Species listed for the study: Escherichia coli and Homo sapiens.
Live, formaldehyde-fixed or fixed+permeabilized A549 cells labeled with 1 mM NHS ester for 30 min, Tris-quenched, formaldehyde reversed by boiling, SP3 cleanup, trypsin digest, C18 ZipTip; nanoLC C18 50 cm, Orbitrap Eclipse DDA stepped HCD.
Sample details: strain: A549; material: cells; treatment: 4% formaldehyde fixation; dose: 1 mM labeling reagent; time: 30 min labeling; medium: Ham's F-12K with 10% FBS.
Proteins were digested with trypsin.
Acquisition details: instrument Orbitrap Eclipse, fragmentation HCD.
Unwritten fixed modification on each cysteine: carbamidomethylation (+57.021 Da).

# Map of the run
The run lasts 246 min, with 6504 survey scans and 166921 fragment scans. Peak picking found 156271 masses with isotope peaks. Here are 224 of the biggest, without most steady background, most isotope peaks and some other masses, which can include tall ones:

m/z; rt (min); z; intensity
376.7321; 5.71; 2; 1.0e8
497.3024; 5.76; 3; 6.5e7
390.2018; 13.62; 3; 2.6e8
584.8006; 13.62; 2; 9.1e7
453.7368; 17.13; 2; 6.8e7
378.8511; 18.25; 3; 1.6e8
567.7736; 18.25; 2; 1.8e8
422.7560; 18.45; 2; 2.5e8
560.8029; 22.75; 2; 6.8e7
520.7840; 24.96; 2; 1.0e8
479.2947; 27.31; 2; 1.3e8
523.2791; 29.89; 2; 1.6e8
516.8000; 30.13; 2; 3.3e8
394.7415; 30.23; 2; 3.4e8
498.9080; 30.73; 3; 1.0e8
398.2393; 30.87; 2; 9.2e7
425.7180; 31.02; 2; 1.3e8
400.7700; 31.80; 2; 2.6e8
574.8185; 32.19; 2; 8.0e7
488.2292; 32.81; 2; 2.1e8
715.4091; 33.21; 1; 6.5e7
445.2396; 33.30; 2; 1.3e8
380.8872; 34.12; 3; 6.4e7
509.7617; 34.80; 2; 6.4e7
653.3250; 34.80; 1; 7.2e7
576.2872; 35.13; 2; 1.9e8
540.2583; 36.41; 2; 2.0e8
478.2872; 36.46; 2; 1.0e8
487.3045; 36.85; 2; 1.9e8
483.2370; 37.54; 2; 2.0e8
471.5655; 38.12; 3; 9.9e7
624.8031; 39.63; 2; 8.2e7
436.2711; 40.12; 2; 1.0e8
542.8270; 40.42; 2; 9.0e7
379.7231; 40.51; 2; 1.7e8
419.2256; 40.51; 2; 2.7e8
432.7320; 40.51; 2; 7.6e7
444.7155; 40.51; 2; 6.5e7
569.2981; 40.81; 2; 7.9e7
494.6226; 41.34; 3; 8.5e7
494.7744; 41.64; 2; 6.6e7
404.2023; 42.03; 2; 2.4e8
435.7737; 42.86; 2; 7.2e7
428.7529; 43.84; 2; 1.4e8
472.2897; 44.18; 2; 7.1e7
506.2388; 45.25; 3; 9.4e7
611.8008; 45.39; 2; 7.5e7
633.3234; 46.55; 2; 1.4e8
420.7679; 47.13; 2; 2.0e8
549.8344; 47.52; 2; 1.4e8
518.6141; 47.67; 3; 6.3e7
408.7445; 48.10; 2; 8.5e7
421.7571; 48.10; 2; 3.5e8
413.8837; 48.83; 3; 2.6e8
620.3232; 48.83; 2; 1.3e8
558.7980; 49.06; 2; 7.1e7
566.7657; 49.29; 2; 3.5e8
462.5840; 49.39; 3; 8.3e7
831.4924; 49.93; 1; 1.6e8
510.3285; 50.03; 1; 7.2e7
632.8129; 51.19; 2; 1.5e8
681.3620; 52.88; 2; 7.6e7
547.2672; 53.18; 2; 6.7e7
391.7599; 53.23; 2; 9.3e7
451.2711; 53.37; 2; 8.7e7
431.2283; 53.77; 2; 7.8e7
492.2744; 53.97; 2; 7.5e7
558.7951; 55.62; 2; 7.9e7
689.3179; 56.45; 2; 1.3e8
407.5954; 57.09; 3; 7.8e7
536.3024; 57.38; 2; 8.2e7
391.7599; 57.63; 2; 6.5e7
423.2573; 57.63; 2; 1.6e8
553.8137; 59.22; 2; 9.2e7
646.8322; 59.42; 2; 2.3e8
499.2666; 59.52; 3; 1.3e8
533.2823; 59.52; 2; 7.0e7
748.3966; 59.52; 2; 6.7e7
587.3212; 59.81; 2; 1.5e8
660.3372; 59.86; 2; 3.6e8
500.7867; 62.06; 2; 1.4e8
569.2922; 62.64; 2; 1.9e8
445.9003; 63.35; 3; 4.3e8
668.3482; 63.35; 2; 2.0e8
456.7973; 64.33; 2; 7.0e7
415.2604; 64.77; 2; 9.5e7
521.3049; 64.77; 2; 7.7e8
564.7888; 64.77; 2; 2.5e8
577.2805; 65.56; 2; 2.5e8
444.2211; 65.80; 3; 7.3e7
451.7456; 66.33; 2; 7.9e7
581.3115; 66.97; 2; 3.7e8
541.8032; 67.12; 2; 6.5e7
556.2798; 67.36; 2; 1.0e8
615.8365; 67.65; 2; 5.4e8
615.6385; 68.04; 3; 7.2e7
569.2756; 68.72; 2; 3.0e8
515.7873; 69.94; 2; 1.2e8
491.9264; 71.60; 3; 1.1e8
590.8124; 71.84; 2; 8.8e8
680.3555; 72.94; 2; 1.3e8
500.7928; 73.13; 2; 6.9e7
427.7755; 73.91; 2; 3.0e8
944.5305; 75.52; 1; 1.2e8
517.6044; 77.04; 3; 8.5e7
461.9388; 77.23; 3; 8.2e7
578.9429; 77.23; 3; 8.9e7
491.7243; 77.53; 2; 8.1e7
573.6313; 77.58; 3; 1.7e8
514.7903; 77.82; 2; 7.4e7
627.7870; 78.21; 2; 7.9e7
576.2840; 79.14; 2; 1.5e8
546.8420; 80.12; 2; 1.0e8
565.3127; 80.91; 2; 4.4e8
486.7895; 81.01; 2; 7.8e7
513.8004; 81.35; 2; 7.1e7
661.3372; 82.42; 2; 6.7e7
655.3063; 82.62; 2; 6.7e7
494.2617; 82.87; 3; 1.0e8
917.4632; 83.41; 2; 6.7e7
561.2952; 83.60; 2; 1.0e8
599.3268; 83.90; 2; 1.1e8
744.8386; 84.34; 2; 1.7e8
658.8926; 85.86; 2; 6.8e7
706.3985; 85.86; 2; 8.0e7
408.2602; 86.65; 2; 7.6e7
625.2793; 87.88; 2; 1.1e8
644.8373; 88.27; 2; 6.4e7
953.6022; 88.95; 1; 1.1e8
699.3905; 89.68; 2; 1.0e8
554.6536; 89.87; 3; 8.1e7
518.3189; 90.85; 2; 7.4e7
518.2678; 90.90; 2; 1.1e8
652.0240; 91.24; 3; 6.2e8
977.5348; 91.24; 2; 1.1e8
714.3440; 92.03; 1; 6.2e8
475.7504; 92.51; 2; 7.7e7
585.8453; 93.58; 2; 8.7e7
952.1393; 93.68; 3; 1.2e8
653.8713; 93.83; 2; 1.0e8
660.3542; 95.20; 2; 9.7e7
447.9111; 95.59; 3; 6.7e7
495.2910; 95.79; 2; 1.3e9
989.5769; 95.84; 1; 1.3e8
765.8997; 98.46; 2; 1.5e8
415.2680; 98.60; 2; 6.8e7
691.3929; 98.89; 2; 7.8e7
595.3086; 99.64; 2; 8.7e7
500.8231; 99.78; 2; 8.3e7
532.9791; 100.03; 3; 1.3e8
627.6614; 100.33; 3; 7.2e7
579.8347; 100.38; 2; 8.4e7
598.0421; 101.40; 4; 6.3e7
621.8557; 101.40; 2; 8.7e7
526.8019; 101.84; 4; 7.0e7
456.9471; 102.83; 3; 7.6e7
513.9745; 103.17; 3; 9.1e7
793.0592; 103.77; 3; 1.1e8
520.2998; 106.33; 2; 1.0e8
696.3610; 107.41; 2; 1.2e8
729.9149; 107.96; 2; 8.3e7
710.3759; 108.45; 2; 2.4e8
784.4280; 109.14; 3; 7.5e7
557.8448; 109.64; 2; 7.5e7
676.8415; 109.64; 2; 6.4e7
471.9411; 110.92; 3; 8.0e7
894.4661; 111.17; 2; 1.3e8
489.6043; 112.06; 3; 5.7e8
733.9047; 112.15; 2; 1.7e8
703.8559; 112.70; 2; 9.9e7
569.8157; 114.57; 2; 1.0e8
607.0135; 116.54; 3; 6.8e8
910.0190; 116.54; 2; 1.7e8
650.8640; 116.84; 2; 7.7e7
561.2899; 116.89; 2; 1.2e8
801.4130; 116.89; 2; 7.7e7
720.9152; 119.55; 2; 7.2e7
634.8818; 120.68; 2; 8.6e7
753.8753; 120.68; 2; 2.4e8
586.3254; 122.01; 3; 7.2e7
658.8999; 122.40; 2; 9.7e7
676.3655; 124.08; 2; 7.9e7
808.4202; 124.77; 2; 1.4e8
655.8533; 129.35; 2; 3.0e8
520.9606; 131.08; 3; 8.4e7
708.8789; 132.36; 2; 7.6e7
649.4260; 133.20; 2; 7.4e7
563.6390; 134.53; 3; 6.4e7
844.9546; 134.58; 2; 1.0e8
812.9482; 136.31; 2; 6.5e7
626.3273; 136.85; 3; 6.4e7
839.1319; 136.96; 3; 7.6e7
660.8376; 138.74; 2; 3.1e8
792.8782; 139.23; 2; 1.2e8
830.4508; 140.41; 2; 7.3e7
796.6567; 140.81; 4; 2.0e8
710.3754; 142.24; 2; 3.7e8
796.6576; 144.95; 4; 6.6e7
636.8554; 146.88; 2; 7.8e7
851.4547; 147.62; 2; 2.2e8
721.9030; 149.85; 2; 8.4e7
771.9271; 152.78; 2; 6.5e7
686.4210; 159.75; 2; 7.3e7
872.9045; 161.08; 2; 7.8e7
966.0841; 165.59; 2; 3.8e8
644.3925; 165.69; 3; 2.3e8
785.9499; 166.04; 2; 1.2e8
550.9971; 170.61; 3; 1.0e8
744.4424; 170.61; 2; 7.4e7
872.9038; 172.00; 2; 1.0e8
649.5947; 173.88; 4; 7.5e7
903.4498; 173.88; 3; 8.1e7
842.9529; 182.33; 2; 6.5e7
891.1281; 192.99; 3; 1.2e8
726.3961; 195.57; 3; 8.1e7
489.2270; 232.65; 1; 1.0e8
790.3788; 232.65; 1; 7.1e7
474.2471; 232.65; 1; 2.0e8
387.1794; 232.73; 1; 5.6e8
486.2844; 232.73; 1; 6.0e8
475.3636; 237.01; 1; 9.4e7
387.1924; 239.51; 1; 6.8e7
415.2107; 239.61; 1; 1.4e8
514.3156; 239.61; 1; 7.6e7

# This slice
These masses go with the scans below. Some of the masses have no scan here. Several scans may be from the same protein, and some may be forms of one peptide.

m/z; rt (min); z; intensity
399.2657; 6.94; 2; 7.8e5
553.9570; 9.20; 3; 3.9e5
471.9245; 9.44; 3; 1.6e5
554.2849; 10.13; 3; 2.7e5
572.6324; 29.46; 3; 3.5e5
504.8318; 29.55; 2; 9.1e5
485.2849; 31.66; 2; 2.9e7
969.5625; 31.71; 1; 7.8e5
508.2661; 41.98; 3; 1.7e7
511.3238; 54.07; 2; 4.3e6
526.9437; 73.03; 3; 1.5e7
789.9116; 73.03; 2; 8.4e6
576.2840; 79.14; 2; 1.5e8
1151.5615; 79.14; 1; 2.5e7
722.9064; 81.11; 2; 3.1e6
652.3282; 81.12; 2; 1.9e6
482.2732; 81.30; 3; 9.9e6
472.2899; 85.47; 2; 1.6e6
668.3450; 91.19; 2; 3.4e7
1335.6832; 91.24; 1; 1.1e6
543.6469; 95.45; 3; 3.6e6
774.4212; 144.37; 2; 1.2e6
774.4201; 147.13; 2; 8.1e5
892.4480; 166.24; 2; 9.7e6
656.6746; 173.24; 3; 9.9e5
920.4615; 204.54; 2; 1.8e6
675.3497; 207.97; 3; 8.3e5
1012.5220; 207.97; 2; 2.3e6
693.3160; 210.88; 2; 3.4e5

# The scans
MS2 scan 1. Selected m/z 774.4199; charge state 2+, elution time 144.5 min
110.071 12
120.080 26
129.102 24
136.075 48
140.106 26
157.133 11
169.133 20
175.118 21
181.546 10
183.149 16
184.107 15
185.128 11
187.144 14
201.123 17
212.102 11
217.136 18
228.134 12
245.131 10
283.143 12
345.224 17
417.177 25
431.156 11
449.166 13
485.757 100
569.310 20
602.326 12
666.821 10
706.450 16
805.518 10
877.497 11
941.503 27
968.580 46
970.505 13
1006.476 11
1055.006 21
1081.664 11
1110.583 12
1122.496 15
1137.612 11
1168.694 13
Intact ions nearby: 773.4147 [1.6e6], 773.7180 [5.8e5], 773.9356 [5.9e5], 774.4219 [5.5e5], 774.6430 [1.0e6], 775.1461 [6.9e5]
Possible identities:
#1 ESYSIYVYK[Propionyl]VLK [30%]
#2 ESYSIYVYKVLK[Propionyl] [10%]
Protein: Histone H2B type 1-J (H2BC11, P06899) (or a close relative), if the peptide is right
Assignments (first sequence): 129.102 (y1-18), 136.075 (imm. Y), 449.166 (b4-18), 706.450 (y5), 805.518 (y6), 968.580 (y7), 1081.664 (y8), 1168.694 (y9)

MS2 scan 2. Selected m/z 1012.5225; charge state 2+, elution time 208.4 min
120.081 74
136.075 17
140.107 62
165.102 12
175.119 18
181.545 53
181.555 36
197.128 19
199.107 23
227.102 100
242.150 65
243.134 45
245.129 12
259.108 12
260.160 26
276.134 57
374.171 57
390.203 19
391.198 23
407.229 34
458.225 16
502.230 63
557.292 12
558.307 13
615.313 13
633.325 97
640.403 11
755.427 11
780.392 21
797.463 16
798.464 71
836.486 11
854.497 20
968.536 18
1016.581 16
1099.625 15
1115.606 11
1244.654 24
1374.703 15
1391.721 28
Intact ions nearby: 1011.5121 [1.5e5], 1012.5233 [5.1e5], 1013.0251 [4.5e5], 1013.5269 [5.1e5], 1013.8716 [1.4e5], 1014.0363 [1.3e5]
Possible identities:
#1 K[Propionyl]LTGK[Propionyl]DVNFEFPEFQL [55%]
#2 [Propionyl]-KLTGK[Propionyl]DVNFEFPEFQL [35%]
Protein: Small ribosomal subunit protein eS7 (RPS7, P62081)
Assignments (first sequence): 120.081 (imm. F), 242.150 (y2-18), 243.134 (y2-17), 260.160 (y2), 374.171 (int(EFP)), 390.203 (y3-17), 407.229 (y3), 458.225 (int(TGK[Propionyl]D)), 502.230 (int(PEFQ)), 558.307 (b9^2+), 615.313 (y5-18), 633.325 (y5), 640.403 (b5), 755.427 (b6), 780.392 (y6), 836.486 (b7-18), 854.497 (b7), 968.536 (b8), 1115.606 (b9), 1244.654 (b10), 1374.703 (b11-17), 1391.721 (b11)

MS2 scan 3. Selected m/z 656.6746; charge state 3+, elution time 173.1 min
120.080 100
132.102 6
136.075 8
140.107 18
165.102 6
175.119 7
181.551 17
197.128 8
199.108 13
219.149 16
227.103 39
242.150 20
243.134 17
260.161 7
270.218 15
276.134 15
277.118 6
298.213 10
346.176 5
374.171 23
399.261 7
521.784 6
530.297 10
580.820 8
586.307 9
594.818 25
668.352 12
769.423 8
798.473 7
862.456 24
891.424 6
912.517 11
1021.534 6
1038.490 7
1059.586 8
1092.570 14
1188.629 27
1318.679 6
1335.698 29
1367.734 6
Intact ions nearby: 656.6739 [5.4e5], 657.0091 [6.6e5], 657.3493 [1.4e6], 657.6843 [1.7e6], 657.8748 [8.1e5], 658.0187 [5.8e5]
Possible identities:
#1 K[Propionyl]LTGKDVNFEFPEFQL [75%]
#2 [Propionyl]-KLTGKDVNFEFPEFQL [15%]
Protein: Small ribosomal subunit protein eS7 (RPS7, P62081)
Assignments (first sequence): 120.080 (imm. F), 132.102 (y1), 199.108 (int(PE-28)), 227.103 (int(PE)), 242.150 (y2-18), 243.134 (y2-17), 260.161 (y2), 270.218 (a2), 276.134 (int(FQ)), 277.118 (int(FE)), 298.213 (b2), 374.171 (int(EFP)), 399.261 (b3), 521.784 (b9-17^2+), 530.297 (b9^2+), 586.307 (b10-17^2+), 594.818 (b10^2+), 668.352 (b11^2+), 798.473 (b7), 891.424 (y7-18), 912.517 (b8), 1038.490 (y8-18), 1059.586 (b9), 1188.629 (b10), 1318.679 (b11-17), 1335.698 (b11)

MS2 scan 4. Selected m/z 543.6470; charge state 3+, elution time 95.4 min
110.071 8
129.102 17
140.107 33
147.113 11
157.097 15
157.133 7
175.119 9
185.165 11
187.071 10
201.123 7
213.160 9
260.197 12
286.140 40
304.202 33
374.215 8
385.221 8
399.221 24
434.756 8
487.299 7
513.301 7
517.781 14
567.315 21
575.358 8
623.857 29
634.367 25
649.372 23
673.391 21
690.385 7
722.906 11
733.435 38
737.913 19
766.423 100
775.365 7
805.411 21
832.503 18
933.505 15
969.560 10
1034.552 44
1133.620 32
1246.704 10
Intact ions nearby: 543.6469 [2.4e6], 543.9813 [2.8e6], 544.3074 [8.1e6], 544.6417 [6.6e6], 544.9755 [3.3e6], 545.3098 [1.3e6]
Possible identities:
#1 K[Propionyl]FSGK[Propionyl]HVVFIAQR [80%]
#2 [Propionyl]-KFSGK[Propionyl]HVVFIAQR [10%]
Protein: Small ribosomal subunit protein eS7 (RPS7, P62081)
Assignments (first sequence): 110.071 (imm. H), 157.133 (a1), 175.119 (y1), 304.202 (a2), 374.215 (y3), 399.221 (b6^2+), 487.299 (y4), 634.367 (y5), 649.372 (y11^2+), 722.906 (y12^2+), 733.435 (y6), 832.503 (y7), 969.560 (y8)

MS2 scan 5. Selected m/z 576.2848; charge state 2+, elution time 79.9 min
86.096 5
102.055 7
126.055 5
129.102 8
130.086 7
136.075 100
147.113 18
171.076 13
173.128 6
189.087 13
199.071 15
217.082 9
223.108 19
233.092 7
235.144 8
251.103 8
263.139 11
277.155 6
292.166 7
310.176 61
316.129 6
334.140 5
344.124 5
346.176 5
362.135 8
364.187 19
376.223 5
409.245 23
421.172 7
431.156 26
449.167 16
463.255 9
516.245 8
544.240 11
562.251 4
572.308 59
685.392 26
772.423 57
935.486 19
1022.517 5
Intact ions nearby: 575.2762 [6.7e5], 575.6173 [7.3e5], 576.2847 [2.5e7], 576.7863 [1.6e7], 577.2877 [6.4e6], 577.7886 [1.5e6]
Possible identities:
#1 ESYSIYVYK [99%]
Protein: Histone H2B type 1-J (H2BC11, P06899) (or a close relative)
Assignments: 86.096 (imm. L/I), 102.055 (a1), 129.102 (y1-18), 130.086 (y1-17), 136.075 (imm. Y), 147.113 (y1), 189.087 (a2), 199.071 (b2-18), 217.082 (b2), 223.108 (int(SY-28)), 233.092 (int(SY-18)), 235.144 (int(YV-28)), 251.103 (int(SY)), 263.139 (int(YV)), 277.155 (int(IY)), 292.166 (y2-18), 310.176 (y2), 346.176 (int(YSI-18)), 362.135 (b3-18), 364.187 (int(YSI)), 376.223 (int(IYV)), 409.245 (y3), 449.167 (b4-18), 463.255 (int(SIYV)), 562.251 (b5-18), 572.308 (y4), 685.392 (y5), 772.423 (y6), 935.486 (y7), 1022.517 (y8)

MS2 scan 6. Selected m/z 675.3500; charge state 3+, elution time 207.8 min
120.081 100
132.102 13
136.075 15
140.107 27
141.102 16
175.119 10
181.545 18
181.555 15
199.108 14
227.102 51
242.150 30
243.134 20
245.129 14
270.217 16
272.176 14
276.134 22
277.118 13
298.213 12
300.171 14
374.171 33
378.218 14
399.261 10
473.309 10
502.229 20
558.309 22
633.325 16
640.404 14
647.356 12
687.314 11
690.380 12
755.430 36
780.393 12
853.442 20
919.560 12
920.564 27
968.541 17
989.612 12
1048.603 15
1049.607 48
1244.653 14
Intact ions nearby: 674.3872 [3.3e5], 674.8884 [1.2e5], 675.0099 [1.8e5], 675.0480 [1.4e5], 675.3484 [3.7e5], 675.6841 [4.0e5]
Possible identities:
#1 K[Propionyl]LTGK[Propionyl]DVNFEFPEFQL [65%]
#2 [Propionyl]-KLTGK[Propionyl]DVNFEFPEFQL [20%]
Protein: Small ribosomal subunit protein eS7 (RPS7, P62081)
Assignments (first sequence): 120.081 (imm. F), 132.102 (y1), 242.150 (y2-18), 243.134 (y2-17), 270.217 (a2), 298.213 (b2), 374.171 (int(EFP)), 378.218 (b6^2+), 399.261 (b3), 502.229 (int(PEFQ)), 558.309 (b9^2+), 633.325 (y5), 640.404 (b5), 755.430 (b6), 780.393 (y6), 968.541 (b8), 1244.653 (b10)

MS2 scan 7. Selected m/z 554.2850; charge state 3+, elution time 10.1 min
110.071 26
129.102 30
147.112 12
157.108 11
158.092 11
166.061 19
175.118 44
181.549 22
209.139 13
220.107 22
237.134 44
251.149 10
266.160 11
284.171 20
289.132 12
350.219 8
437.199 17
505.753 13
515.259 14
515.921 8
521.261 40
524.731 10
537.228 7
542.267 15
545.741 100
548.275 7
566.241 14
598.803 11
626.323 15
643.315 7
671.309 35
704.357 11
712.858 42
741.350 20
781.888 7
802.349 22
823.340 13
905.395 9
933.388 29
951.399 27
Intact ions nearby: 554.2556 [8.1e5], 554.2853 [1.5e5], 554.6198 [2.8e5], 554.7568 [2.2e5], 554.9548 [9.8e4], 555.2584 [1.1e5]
Possible identities:
#1 VHLDKAQQN[Deamidated]NVEHK [95%]
Protein: Small ribosomal subunit protein eS7 (RPS7, P62081)
Assignments: 110.071 (imm. H), 129.102 (y1-18), 147.112 (y1), 209.139 (a2), 237.134 (b2), 266.160 (y2-18), 284.171 (y2), 350.219 (b3), 521.261 (y13^3+), 548.275 (prec-18^3+), 598.803 (y10^2+), 626.323 (y5), 712.858 (y12^2+), 741.350 (y6)

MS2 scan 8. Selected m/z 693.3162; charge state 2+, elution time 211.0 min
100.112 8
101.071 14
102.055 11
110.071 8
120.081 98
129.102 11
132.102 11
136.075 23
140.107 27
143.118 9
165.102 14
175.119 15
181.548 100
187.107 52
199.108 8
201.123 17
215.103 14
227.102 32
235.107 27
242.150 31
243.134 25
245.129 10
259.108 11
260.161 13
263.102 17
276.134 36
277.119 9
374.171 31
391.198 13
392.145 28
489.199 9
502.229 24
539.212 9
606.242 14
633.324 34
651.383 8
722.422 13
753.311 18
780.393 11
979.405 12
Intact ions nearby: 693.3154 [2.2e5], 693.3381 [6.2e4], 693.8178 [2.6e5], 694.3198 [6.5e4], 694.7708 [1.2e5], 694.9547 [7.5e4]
Possible identities:
#1 DVN[Deamidated]FEFPEFQL [95%]
Protein: Small ribosomal subunit protein eS7 (RPS7, P62081)
Assignments: 101.071 (imm. Q), 102.055 (imm. E), 120.081 (imm. F), 132.102 (y1), 187.107 (a2), 215.103 (b2), 242.150 (y2-18), 243.134 (y2-17), 260.161 (y2), 374.171 (int(EFP)), 392.145 (int(N[Deamidated]FE)), 502.229 (int(PEFQ)), 539.212 (int(N[Deamidated]FEF)), 606.242 (b5), 633.324 (y5), 753.311 (b6), 780.393 (y6), 979.405 (b8)

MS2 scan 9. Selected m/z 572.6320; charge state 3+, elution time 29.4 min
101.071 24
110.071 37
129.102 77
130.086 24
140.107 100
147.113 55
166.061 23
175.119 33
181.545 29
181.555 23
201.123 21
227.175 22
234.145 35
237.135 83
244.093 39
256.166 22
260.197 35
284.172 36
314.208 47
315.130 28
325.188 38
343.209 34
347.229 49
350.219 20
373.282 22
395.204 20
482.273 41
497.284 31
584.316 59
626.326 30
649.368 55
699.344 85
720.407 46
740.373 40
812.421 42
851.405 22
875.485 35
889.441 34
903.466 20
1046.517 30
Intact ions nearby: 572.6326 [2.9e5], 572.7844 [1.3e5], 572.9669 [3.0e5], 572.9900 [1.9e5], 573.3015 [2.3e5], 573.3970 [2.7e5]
Compared with scan 7, this peptide measures about 55.04 Da heavier. Shared peaks include scan 7's b2, b3, y1, y2 and y5.
Possible identities:
#1 VHLDK[Propionyl]AQQNNVEHK [90%]
Protein: Small ribosomal subunit protein eS7 (RPS7, P62081)
Assignments: 101.071 (imm. Q), 110.071 (imm. H), 129.102 (y1-18), 130.086 (y1-17), 147.113 (y1), 237.135 (b2), 284.172 (y2), 325.188 (b5^2+), 350.219 (b3), 395.204 (y3-18), 626.326 (y5), 649.368 (b5), 720.407 (b6), 740.373 (y6), 851.405 (y7-17)

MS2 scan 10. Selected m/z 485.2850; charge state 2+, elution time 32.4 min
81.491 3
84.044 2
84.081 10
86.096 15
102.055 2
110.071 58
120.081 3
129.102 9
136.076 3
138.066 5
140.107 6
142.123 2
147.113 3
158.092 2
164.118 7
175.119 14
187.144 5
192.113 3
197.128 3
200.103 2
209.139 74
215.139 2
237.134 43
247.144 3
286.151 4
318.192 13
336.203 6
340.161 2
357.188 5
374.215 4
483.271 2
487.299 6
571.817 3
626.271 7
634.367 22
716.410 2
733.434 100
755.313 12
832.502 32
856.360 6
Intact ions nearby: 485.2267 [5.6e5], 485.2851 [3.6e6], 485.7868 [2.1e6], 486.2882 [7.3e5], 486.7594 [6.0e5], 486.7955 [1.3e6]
Possible identities:
#1 HVVFIAQR [99%]
Protein: Small ribosomal subunit protein eS7 (RPS7, P62081)
Assignments: 84.044 (imm. Q-17), 86.096 (imm. L/I), 110.071 (imm. H), 120.081 (imm. F), 158.092 (y1-17), 175.119 (y1), 200.103 (int(AQ)), 209.139 (a2), 237.134 (b2), 247.144 (int(VF)), 286.151 (y2-17), 318.192 (b3-18), 336.203 (b3), 357.188 (y3-17), 374.215 (y3), 483.271 (b4), 487.299 (y4), 634.367 (y5), 716.410 (y6-17), 733.434 (y6), 832.502 (y7)

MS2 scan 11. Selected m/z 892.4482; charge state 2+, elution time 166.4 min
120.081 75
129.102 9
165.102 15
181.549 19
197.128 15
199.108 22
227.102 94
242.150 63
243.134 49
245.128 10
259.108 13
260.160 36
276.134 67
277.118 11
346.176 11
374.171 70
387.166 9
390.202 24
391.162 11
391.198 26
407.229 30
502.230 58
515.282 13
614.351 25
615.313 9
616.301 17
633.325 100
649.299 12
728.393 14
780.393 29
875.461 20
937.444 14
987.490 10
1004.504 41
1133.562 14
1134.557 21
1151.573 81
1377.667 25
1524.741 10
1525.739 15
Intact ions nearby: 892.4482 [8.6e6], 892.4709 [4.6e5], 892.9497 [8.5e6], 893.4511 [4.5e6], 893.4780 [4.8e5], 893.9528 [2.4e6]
Relative to scan 8, this peptide measures about 398.26 Da heavier. Recurring here: that scan's y2, y5 and y6. Moved by the same mass: that scan's b5 to 1004.504 (b9 here), b6 to 1151.573 (b10 here), b8 to 1377.667 (b12 here).
Possible identities:
#1 LTGKDVNFEFPEFQL [99%]
Protein: Small ribosomal subunit protein eS7 (RPS7, P62081)
Assignments: 120.081 (imm. F), 197.128 (b2-18), 199.108 (int(PE-28)), 227.102 (int(PE)), 242.150 (y2-18), 243.134 (y2-17), 245.128 (int(FP)), 259.108 (int(FE-18)), 260.160 (y2), 276.134 (int(FQ)), 277.118 (int(FE)), 374.171 (int(EFP)), 390.202 (y3-17), 391.162 (int(NFE)), 407.229 (y3), 502.230 (int(PEFQ)), 515.282 (b5), 614.351 (b6), 615.313 (y5-18), 616.301 (y5-17), 633.325 (y5), 728.393 (b7), 780.393 (y6), 875.461 (b8), 1004.504 (b9), 1133.562 (b10-18), 1134.557 (b10-17), 1151.573 (b10), 1377.667 (b12), 1524.741 (b13), 1525.739 (b13 13C)

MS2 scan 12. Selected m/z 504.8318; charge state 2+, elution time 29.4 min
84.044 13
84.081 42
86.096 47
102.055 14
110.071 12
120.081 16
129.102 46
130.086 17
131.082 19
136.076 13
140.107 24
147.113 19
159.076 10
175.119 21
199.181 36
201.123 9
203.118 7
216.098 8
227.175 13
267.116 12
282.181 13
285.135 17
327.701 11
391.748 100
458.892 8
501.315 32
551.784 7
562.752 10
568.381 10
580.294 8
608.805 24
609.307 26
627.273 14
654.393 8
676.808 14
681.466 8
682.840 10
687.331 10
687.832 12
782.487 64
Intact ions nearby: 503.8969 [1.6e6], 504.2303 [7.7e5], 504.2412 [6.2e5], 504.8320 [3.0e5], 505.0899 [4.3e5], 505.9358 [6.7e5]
Possible identities:
#1 ILPK[Propionyl]PTRK [40%]
Protein: Small ribosomal subunit protein eS7 (RPS7, P62081), if the peptide is right
Assignments: 84.081 (imm. K-17), 86.096 (imm. L/I), 129.102 (y1-18), 130.086 (y1-17), 147.113 (y1), 199.181 (a2), 227.175 (b2), 282.181 (int(PK[Propionyl])), 391.748 (y6^2+), 501.315 (y4), 782.487 (y6)

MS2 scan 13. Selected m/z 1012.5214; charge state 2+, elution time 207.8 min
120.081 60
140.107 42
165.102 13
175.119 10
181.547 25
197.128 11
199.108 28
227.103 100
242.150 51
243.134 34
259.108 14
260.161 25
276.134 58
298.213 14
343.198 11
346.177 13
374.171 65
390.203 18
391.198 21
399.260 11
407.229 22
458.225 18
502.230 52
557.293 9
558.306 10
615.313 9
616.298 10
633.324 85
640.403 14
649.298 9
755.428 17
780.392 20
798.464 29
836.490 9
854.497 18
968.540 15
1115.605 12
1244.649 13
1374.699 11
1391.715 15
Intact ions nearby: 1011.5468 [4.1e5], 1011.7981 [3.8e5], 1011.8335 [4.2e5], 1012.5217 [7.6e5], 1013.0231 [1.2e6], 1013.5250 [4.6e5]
Relative to scan 11, this peptide measures about 240.15 Da heavier. The peaks in common include scan 11's y2, y3, y5 and y6. Shifted by that mass: scan 11's b5 to 755.428 (b6 here), b6 to 854.497 (b7 here), b7 to 968.540 (b8 here), b8 to 1115.605 (b9 here), b9 to 1244.649 (b10 here).
Possible identities:
#1 [Propionyl]-KLTGK[Propionyl]DVNFEFPEFQL [55%]
#2 K[Propionyl]LTGK[Propionyl]DVNFEFPEFQL [35%]
Protein: Small ribosomal subunit protein eS7 (RPS7, P62081)
Assignments (first sequence): 120.081 (imm. F), 199.108 (int(PE-28)), 227.103 (int(PE)), 242.150 (y2-18), 243.134 (y2-17), 260.161 (y2), 276.134 (int(FQ)), 298.213 (b2), 343.198 (int(TGK[Propionyl])), 374.171 (int(EFP)), 390.203 (y3-17), 399.260 (b3), 407.229 (y3), 458.225 (int(TGK[Propionyl]D)), 502.230 (int(PEFQ)), 558.306 (b9^2+), 615.313 (y5-18), 616.298 (y5-17), 633.324 (y5), 640.403 (b5), 755.428 (b6), 780.392 (y6), 836.490 (b7-18), 854.497 (b7), 968.540 (b8), 1115.605 (b9), 1244.649 (b10), 1374.699 (b11-17), 1391.715 (b11)

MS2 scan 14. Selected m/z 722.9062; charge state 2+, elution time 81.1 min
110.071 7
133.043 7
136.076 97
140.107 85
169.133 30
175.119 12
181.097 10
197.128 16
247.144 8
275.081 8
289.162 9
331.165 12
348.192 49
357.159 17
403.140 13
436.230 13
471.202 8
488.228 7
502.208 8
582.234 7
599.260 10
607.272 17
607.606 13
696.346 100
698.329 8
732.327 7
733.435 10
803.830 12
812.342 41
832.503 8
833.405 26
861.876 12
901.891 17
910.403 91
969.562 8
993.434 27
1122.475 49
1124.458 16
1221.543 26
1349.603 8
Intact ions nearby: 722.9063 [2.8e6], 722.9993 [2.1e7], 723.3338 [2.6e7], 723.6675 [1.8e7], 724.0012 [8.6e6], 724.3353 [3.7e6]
Possible identities:
#1 FSGK[Propionyl]HVVFIAQR [30%]
Protein: Small ribosomal subunit protein eS7 (RPS7, P62081), if the peptide is right
Assignments: 110.071 (imm. H), 175.119 (y1), 733.435 (y6), 832.503 (y7), 969.562 (y8)

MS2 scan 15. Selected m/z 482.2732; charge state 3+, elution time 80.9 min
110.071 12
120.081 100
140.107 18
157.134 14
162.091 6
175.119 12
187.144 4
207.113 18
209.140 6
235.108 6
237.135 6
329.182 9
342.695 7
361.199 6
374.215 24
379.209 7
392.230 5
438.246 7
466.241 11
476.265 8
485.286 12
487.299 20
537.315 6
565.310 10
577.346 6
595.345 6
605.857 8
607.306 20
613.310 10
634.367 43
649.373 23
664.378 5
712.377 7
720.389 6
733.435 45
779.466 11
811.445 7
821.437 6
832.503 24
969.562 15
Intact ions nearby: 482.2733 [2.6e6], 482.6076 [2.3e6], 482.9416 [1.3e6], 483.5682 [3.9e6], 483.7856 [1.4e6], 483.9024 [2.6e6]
Relative to scan 10, the neutral mass is about 475.24 Da heavier. The peaks in common include that scan's y1, y3, y4, y5, y6 and y7. Moved by the same mass: that scan's b2 to 712.377 (b6 here), b3 to 811.445 (b7 here).
Possible identities:
#1 FSGK[Propionyl]HVVFIAQR [90%]
Protein: Small ribosomal subunit protein eS7 (RPS7, P62081)
Assignments: 110.071 (imm. H), 120.081 (imm. F), 175.119 (y1), 207.113 (a2), 209.140 (int(HV-28)), 235.108 (b2), 237.135 (int(HV)), 329.182 (int(SGK[Propionyl])), 374.215 (y3), 379.209 (int(GK[Propionyl]H)), 466.241 (int(SGK[Propionyl]H)), 485.286 (y8^2+), 487.299 (y4), 577.346 (y9^2+), 605.857 (y10^2+), 613.310 (b5), 634.367 (y5), 649.373 (y11^2+), 712.377 (b6), 733.435 (y6), 811.445 (b7), 832.503 (y7), 969.562 (y8)

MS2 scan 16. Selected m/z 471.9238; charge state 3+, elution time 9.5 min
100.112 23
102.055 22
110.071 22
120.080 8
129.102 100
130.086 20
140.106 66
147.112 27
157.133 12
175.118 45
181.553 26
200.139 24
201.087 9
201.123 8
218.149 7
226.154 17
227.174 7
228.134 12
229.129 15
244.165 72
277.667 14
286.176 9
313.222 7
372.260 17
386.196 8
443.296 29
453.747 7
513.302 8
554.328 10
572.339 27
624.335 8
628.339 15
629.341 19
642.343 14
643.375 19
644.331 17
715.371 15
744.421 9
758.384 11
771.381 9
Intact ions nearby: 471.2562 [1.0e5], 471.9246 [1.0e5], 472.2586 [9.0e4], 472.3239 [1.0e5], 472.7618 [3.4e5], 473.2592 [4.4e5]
Possible identities:
#1 K[Propionyl]KAEEEAEAKPK [50%]
#2 KK[Propionyl]AEEEAEAKPK [40%]
Protein: Probable ATP-dependent RNA helicase DDX23 (DDX23, Q9BUQ8)
Assignments (first sequence): 102.055 (imm. E), 129.102 (y1-18), 130.086 (y1-17), 147.112 (y1), 157.133 (a1), 226.154 (y2-18), 244.165 (y2), 277.667 (y5-18^2+), 313.222 (b2), 372.260 (y3), 386.196 (b6^2+), 443.296 (y4), 513.302 (b4), 554.328 (y5-18), 572.339 (y5), 624.335 (b5-18), 642.343 (b5), 643.375 (y6), 771.381 (b6)

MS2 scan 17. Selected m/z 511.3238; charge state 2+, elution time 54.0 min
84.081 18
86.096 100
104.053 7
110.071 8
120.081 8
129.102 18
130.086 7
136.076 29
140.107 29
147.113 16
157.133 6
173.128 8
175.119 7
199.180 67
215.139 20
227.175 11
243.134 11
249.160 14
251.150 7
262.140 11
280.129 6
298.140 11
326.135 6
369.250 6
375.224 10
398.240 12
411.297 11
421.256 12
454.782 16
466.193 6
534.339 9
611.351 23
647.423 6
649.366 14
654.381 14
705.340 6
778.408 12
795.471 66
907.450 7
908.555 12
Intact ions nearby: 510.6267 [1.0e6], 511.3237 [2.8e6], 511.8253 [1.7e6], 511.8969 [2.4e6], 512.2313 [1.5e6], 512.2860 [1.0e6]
Possible identities:
#1 LIK[Propionyl]VHLDK [90%]
Protein: Small ribosomal subunit protein eS7 (RPS7, P62081)
Assignments: 84.081 (imm. K-17), 86.096 (imm. L/I), 110.071 (imm. H), 129.102 (y1-18), 130.086 (y1-17), 147.113 (y1), 199.180 (a2), 227.175 (b2), 251.150 (int(HL)), 262.140 (y2), 375.224 (y3), 398.240 (y6^2+), 411.297 (b3), 421.256 (int(K[Propionyl]VH)), 454.782 (y7^2+), 534.339 (int(IK[Propionyl]VH)), 611.351 (y5), 647.423 (b5), 795.471 (y6), 908.555 (y7)

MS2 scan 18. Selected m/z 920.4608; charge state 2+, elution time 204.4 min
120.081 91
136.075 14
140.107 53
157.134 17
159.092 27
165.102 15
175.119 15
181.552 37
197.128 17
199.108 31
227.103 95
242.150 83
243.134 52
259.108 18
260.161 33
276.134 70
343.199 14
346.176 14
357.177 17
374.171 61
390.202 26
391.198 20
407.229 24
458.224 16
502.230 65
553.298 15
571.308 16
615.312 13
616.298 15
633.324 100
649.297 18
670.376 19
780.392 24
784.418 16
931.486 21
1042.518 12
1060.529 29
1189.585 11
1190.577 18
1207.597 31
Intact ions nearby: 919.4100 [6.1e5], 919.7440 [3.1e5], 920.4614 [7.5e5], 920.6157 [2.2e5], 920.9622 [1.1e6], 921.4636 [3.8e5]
Against scan 11, the neutral mass is about 56.03 Da heavier. Shared peaks include that scan's y2, y3, y5 and y6. Shifted by that mass: scan 11's b5 to 571.308, b6 to 670.376, b7 to 784.418, b8 to 931.486, b9 to 1060.529.
Possible identities:
#1 LTGK[Propionyl]DVNFEFPEFQL [90%]
Protein: Small ribosomal subunit protein eS7 (RPS7, P62081)
Assignments: 120.081 (imm. F), 197.128 (b2-18), 199.108 (int(PE-28)), 227.103 (int(PE)), 242.150 (y2-18), 243.134 (y2-17), 260.161 (y2), 276.134 (int(FQ)), 343.199 (int(TGK[Propionyl])), 357.177 (int(GK[Propionyl]D)), 374.171 (int(EFP)), 390.202 (y3-17), 407.229 (y3), 458.224 (int(TGK[Propionyl]D)), 502.230 (int(PEFQ)), 553.298 (b5-18), 571.308 (b5), 615.312 (y5-18), 616.298 (y5-17), 633.324 (y5), 670.376 (b6), 780.392 (y6), 784.418 (b7), 931.486 (b8), 1042.518 (b9-18), 1060.529 (b9), 1189.585 (b10-18), 1190.577 (b10-17), 1207.597 (b10)

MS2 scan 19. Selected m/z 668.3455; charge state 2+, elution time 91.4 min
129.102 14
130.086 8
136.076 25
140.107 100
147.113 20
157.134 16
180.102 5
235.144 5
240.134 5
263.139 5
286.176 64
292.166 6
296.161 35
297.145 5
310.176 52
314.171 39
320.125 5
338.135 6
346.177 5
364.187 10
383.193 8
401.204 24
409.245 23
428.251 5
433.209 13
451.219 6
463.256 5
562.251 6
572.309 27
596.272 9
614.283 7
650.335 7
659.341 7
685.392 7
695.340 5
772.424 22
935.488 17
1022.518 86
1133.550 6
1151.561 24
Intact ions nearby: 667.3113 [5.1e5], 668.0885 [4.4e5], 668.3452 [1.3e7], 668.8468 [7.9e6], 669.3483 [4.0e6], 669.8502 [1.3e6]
Relative to scan 5, this peptide measures about 184.12 Da heavier. Recurring here: that scan's y1, y2, y3, y4, y5, y6, y7 and y8. Shifted by that mass: scan 5's b2 to 401.204 (b3 here).
Possible identities:
#1 K[Propionyl]ESYSIYVYK [85%]
Protein: Histone H2B type 1-J (H2BC11, P06899) (or a close relative)
Assignments: 129.102 (y1-18), 130.086 (y1-17), 136.076 (imm. Y), 147.113 (y1), 157.134 (a1), 235.144 (int(YV-28)), 263.139 (int(YV)), 286.176 (a2), 292.166 (y2-18), 296.161 (b2-18), 297.145 (b2-17), 310.176 (y2), 314.171 (b2), 320.125 (int(SYS-18)), 338.135 (int(SYS)), 346.177 (int(YSI-18)), 364.187 (int(YSI)), 383.193 (b3-18), 401.204 (b3), 409.245 (y3), 451.219 (int(SYSI)), 463.256 (int(SIYV)), 572.309 (y4), 659.341 (prec-18^2+), 685.392 (y5), 772.424 (y6), 935.488 (y7), 1022.518 (y8), 1133.550 (y9-18), 1151.561 (y9)

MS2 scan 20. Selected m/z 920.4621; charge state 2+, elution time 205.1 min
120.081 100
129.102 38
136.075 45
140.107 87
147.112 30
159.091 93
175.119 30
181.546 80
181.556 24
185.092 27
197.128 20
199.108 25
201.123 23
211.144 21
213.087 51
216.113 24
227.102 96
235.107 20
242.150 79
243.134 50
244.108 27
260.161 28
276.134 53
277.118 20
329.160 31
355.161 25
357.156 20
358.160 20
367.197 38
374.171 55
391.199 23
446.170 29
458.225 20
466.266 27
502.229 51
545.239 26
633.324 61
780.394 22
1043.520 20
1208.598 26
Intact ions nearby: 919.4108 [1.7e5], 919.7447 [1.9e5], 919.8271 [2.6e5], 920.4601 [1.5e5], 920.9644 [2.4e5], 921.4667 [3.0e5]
Possible identities:
#1 LTGK[Propionyl]DVNFEFPEFQL [40%]
Protein: Small ribosomal subunit protein eS7 (RPS7, P62081), if the peptide is right
Assignments: 120.081 (imm. F), 197.128 (b2-18), 242.150 (y2-18), 243.134 (y2-17), 260.161 (y2), 633.324 (y5), 780.394 (y6), 1043.520 (b9-17)

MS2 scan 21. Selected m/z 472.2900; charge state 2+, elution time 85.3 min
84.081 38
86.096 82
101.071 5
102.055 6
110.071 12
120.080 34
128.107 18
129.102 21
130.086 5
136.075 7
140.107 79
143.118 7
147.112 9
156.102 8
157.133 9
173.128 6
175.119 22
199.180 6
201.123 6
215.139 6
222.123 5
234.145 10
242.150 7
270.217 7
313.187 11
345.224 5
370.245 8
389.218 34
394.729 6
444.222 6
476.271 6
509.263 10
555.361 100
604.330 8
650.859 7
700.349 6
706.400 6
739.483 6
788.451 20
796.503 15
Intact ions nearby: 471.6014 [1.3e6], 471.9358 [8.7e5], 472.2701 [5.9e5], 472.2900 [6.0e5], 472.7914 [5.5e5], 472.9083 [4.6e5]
Possible identities:
#1 FGK[Propionyl]PLGIR [90%]
Protein: Probable ATP-dependent RNA helicase DDX23 (DDX23, Q9BUQ8)
Assignments: 86.096 (imm. L/I), 120.080 (imm. F), 175.119 (y1), 242.150 (int(GK[Propionyl])), 345.224 (y3), 370.245 (y6^2+), 389.218 (b3), 555.361 (y5), 739.483 (y6), 796.503 (y7)

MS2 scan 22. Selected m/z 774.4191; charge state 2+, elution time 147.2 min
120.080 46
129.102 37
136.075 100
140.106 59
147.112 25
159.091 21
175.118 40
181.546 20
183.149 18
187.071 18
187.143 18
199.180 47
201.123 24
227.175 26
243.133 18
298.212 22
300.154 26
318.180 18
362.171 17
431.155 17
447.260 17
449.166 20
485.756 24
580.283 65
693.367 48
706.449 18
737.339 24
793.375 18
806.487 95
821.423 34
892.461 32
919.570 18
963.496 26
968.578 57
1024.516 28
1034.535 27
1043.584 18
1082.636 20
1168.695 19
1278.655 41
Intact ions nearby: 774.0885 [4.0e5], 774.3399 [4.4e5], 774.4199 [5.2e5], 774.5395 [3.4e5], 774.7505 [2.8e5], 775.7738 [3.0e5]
Possible identities:
#1 ESYSIYVYK[Propionyl]VLK [40%]
Protein: Histone H2B type 1-J (H2BC11, P06899) (or a close relative), if the peptide is right
Assignments: 129.102 (y1-18), 136.075 (imm. Y), 147.112 (y1), 449.166 (b4-18), 706.449 (y5), 968.578 (y7), 1168.695 (y9)

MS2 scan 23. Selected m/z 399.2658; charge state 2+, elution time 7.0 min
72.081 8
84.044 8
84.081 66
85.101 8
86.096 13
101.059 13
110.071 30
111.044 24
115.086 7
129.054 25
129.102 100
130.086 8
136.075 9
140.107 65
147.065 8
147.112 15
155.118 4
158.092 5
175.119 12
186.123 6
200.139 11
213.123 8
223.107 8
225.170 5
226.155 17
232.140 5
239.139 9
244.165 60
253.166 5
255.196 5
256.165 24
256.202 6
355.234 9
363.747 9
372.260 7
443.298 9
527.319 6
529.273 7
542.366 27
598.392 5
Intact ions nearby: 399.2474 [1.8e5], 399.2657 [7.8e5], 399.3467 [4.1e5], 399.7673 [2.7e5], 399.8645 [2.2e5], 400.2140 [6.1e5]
Possible identities:
#1 PKTVKPK [45%]
#2 AIQLKPK [10%]
Assignments (first sequence): 72.081 (imm. V), 84.081 (imm. K-17), 129.102 (y1-18), 130.086 (y1-17), 147.112 (y1), 226.155 (b2), 244.165 (y2), 355.234 (y3-17), 372.260 (y3)

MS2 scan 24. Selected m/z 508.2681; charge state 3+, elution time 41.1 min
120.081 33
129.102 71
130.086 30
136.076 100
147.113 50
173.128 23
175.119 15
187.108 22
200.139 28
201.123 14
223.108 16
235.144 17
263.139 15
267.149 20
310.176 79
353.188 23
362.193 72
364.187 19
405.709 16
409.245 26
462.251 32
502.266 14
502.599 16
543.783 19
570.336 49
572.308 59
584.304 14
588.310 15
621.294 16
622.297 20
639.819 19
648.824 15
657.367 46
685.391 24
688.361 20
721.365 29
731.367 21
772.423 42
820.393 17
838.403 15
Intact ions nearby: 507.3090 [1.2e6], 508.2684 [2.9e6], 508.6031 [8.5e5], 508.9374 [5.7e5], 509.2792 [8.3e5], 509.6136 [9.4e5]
Relative to scan 5, the neutral mass is about 371.23 Da heavier. Recurring here: scan 5's y1, y2, y3, y4, y5 and y6. Moved by the same mass: scan 5's b2 to 588.310 (b5 here).
Possible identities:
#1 SRKESYSIYVYK [99%]
Protein: Histone H2B type 1-J (H2BC11, P06899) (or a close relative)
Assignments: 129.102 (y1-18), 130.086 (y1-17), 136.076 (imm. Y), 147.113 (y1), 173.128 (int(SI-28)), 201.123 (int(SI)), 235.144 (int(YV-28)), 263.139 (int(YV)), 310.176 (y2), 364.187 (int(YSI)), 409.245 (y3), 502.266 (prec-18^3+), 502.599 (prec-18^3+ 13C), 572.308 (y4), 588.310 (b5), 685.391 (y5), 772.423 (y6), 820.393 (b7-18), 838.403 (b7)

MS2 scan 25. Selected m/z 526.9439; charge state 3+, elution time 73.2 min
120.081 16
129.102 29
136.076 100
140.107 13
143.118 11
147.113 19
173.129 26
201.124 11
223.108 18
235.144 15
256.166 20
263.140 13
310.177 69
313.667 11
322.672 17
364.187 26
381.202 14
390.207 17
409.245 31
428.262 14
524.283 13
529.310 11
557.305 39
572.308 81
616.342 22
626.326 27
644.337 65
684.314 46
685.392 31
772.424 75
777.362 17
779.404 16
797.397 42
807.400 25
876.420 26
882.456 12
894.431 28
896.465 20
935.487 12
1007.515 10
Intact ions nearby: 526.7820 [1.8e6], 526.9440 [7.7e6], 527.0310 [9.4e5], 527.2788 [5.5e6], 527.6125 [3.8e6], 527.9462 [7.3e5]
Against scan 24, this peptide measures about 56.03 Da heavier. Recurring here: scan 24's y1, y2, y3, y4, y5 and y6. Shifted by that mass: that scan's b5 to 644.337, b7 to 894.431.
Possible identities:
#1 SRK[Propionyl]ESYSIYVYK [90%]
Protein: Histone H2B type 1-J (H2BC11, P06899) (or a close relative)
Assignments: 129.102 (y1-18), 136.076 (imm. Y), 147.113 (y1), 173.129 (int(SI-28)), 201.124 (int(SI)), 235.144 (int(YV-28)), 263.140 (int(YV)), 310.177 (y2), 313.667 (b5-18^2+), 322.672 (b5^2+), 364.187 (int(YSI)), 409.245 (y3), 428.262 (b3), 529.310 (a4), 557.305 (b4), 572.308 (y4), 616.342 (a5), 626.326 (b5-18), 644.337 (b5), 685.392 (y5), 772.424 (y6), 779.404 (a6), 807.400 (b6), 876.420 (b7-18), 894.431 (b7), 935.487 (y7), 1007.515 (b8)

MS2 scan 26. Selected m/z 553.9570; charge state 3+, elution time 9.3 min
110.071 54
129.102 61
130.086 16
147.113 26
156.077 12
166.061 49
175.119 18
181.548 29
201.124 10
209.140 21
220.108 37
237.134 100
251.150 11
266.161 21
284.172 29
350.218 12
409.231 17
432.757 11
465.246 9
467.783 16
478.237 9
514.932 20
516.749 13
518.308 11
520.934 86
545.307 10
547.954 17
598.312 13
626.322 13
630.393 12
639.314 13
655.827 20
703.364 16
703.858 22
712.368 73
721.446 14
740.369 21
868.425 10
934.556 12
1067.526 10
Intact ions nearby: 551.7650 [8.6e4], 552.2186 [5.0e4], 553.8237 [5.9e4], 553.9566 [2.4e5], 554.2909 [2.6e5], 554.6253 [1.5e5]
Against scan 7, the neutral mass is about 0.98 Da lighter. The peaks in common include scan 7's b2, b3, y1, y2 and y5. Moved by the same mass, divided by the ion's charge: that scan's y6 to 740.369, y10^2+ to 598.312, y12^2+ to 712.368, y13^3+ to 520.934.
Possible identities:
#1 VHLDKAQQNNVEHK [99%]
Protein: Small ribosomal subunit protein eS7 (RPS7, P62081)
Assignments: 110.071 (imm. H), 129.102 (y1-18), 130.086 (y1-17), 147.113 (y1), 209.140 (a2), 237.134 (b2), 251.150 (int(HL)), 266.161 (y2-18), 284.172 (y2), 350.218 (b3), 465.246 (b4), 520.934 (y13^3+), 547.954 (prec-18^3+), 598.312 (y10^2+), 626.322 (y5), 655.827 (y11^2+), 703.364 (y12-18^2+), 703.858 (y12-17^2+), 712.368 (y12^2+), 740.369 (y6), 868.425 (y7), 1067.526 (y9)

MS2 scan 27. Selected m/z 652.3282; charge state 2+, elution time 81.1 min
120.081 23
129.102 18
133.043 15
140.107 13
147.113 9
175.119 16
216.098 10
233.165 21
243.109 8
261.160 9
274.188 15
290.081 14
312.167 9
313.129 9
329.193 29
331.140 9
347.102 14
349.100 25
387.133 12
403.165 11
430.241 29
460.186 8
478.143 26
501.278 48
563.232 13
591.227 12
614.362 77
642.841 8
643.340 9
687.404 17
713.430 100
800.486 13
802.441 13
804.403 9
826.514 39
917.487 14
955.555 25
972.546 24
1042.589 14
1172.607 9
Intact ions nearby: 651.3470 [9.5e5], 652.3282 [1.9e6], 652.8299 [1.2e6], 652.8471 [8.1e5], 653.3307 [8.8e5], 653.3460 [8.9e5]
Possible identities:
#1 MGCEIVIATPGR [99%]
Protein: Probable ATP-dependent RNA helicase DDX23 (DDX23, Q9BUQ8)
Assignments: 133.043 (imm. C(cam)), 175.119 (y1), 290.081 (int(CE)), 312.167 (y3-17), 329.193 (y3), 347.102 (int(GCE)), 349.100 (b3), 403.165 (int(CEI)), 430.241 (y4), 460.186 (int(GCEI)), 478.143 (b4), 501.278 (y5), 563.232 (a5), 591.227 (b5), 614.362 (y6), 713.430 (y7), 826.514 (y8), 955.555 (y9), 1172.607 (y11)

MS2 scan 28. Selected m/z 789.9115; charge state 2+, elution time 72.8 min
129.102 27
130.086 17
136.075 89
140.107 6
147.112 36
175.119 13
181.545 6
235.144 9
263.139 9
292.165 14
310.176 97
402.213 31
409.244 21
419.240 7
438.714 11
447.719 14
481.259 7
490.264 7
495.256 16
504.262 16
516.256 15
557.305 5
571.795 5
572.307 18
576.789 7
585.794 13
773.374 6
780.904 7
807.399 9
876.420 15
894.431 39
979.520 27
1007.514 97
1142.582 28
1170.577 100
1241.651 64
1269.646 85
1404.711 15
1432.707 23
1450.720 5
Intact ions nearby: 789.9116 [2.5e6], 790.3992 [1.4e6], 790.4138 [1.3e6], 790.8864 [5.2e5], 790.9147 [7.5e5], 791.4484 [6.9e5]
Same neutral mass as scan 25, at another charge and at about the same time. The peaks in common include scan 25's b4, b6, b7, b8, y1, y2, y3 and y4.
Possible identities:
#1 SRK[Propionyl]ESYSIYVYK [90%]
Protein: Histone H2B type 1-J (H2BC11, P06899) (or a close relative)
Assignments: 129.102 (y1-18), 130.086 (y1-17), 136.075 (imm. Y), 147.112 (y1), 235.144 (int(YV-28)), 263.139 (int(YV)), 292.165 (y2-18), 310.176 (y2), 409.244 (y3), 438.714 (b7-18^2+), 447.719 (b7^2+), 495.256 (b8-18^2+), 504.262 (b8^2+), 557.305 (b4), 572.307 (y4), 576.789 (b9-18^2+), 585.794 (b9^2+), 780.904 (prec-18^2+), 807.399 (b6), 876.420 (b7-18), 894.431 (b7), 979.520 (a8), 1007.514 (b8), 1142.582 (a9), 1170.577 (b9), 1241.651 (a10), 1269.646 (b10), 1404.711 (a11), 1432.707 (b11)

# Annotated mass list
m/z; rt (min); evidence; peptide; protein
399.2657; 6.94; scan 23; PKTVKPK (only a guess); -
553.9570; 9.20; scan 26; VHLDKAQQNNVEHK; RPS7
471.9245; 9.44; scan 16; K[Propionyl]KAEEEAEAKPK (site uncertain); DDX23
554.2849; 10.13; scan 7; VHLDKAQQN[Deamidated]NVEHK; RPS7
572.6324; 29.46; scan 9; VHLDK[Propionyl]AQQNNVEHK; RPS7
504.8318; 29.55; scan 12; ILPK[Propionyl]PTRK (only a guess); RPS7, if the peptide is right
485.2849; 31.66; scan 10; HVVFIAQR; RPS7
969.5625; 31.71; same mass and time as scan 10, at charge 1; HVVFIAQR; RPS7
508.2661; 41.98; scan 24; SRKESYSIYVYK; H2BC11 (or a close relative)
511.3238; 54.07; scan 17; LIK[Propionyl]VHLDK; RPS7
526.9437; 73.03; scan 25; SRK[Propionyl]ESYSIYVYK; H2BC11 (or a close relative)
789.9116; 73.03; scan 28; SRK[Propionyl]ESYSIYVYK; H2BC11 (or a close relative)
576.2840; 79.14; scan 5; ESYSIYVYK; H2BC11 (or a close relative)
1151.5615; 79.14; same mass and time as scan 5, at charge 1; ESYSIYVYK; H2BC11 (or a close relative)
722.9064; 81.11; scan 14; FSGK[Propionyl]HVVFIAQR (only a guess); RPS7, if the peptide is right
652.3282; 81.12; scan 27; MGCEIVIATPGR; DDX23
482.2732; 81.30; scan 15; FSGK[Propionyl]HVVFIAQR; RPS7
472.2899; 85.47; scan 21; FGK[Propionyl]PLGIR; DDX23
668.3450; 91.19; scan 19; K[Propionyl]ESYSIYVYK; H2BC11 (or a close relative)
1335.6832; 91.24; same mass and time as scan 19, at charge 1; K[Propionyl]ESYSIYVYK; H2BC11 (or a close relative)
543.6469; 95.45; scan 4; K[Propionyl]FSGK[Propionyl]HVVFIAQR (site uncertain); RPS7
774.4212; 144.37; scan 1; ESYSIYVYK[Propionyl]VLK (only a guess); H2BC11 (or a close relative), if the peptide is right
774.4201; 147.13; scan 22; ESYSIYVYK[Propionyl]VLK (only a guess); H2BC11 (or a close relative), if the peptide is right
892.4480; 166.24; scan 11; LTGKDVNFEFPEFQL; RPS7
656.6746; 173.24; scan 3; K[Propionyl]LTGKDVNFEFPEFQL (site uncertain); RPS7
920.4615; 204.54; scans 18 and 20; LTGK[Propionyl]DVNFEFPEFQL; RPS7
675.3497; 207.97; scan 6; K[Propionyl]LTGK[Propionyl]DVNFEFPEFQL (site uncertain); RPS7
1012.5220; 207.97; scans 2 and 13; K[Propionyl]LTGK[Propionyl]DVNFEFPEFQL (site uncertain); RPS7
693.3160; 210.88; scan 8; DVN[Deamidated]FEFPEFQL; RPS7

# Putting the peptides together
- Scans 2, 3, 4, 6, 7, 8, 9, 10, 11, 13, 15, 17, 18 and 26: 8 peptides of Small ribosomal subunit protein eS7 (RPS7, P62081). These scans cover residues 86-98, 153-169 and 179-194 of its 194 residues. Scans 12, 14 and 20 may belong here too.
- Scans 5, 19, 24, 25 and 28: 3 peptides of Histone H2B type 1-J (H2BC11, P06899). These scans cover residues 33-44 of its 126 residues. Each could also come from a close relative. Scans 1 and 22 may belong here too.
- Scans 16, 21 and 27: 3 peptides of Probable ATP-dependent RNA helicase DDX23 (DDX23, Q9BUQ8). These scans cover residues 151-162, 491-498 and 517-528 of its 820 residues.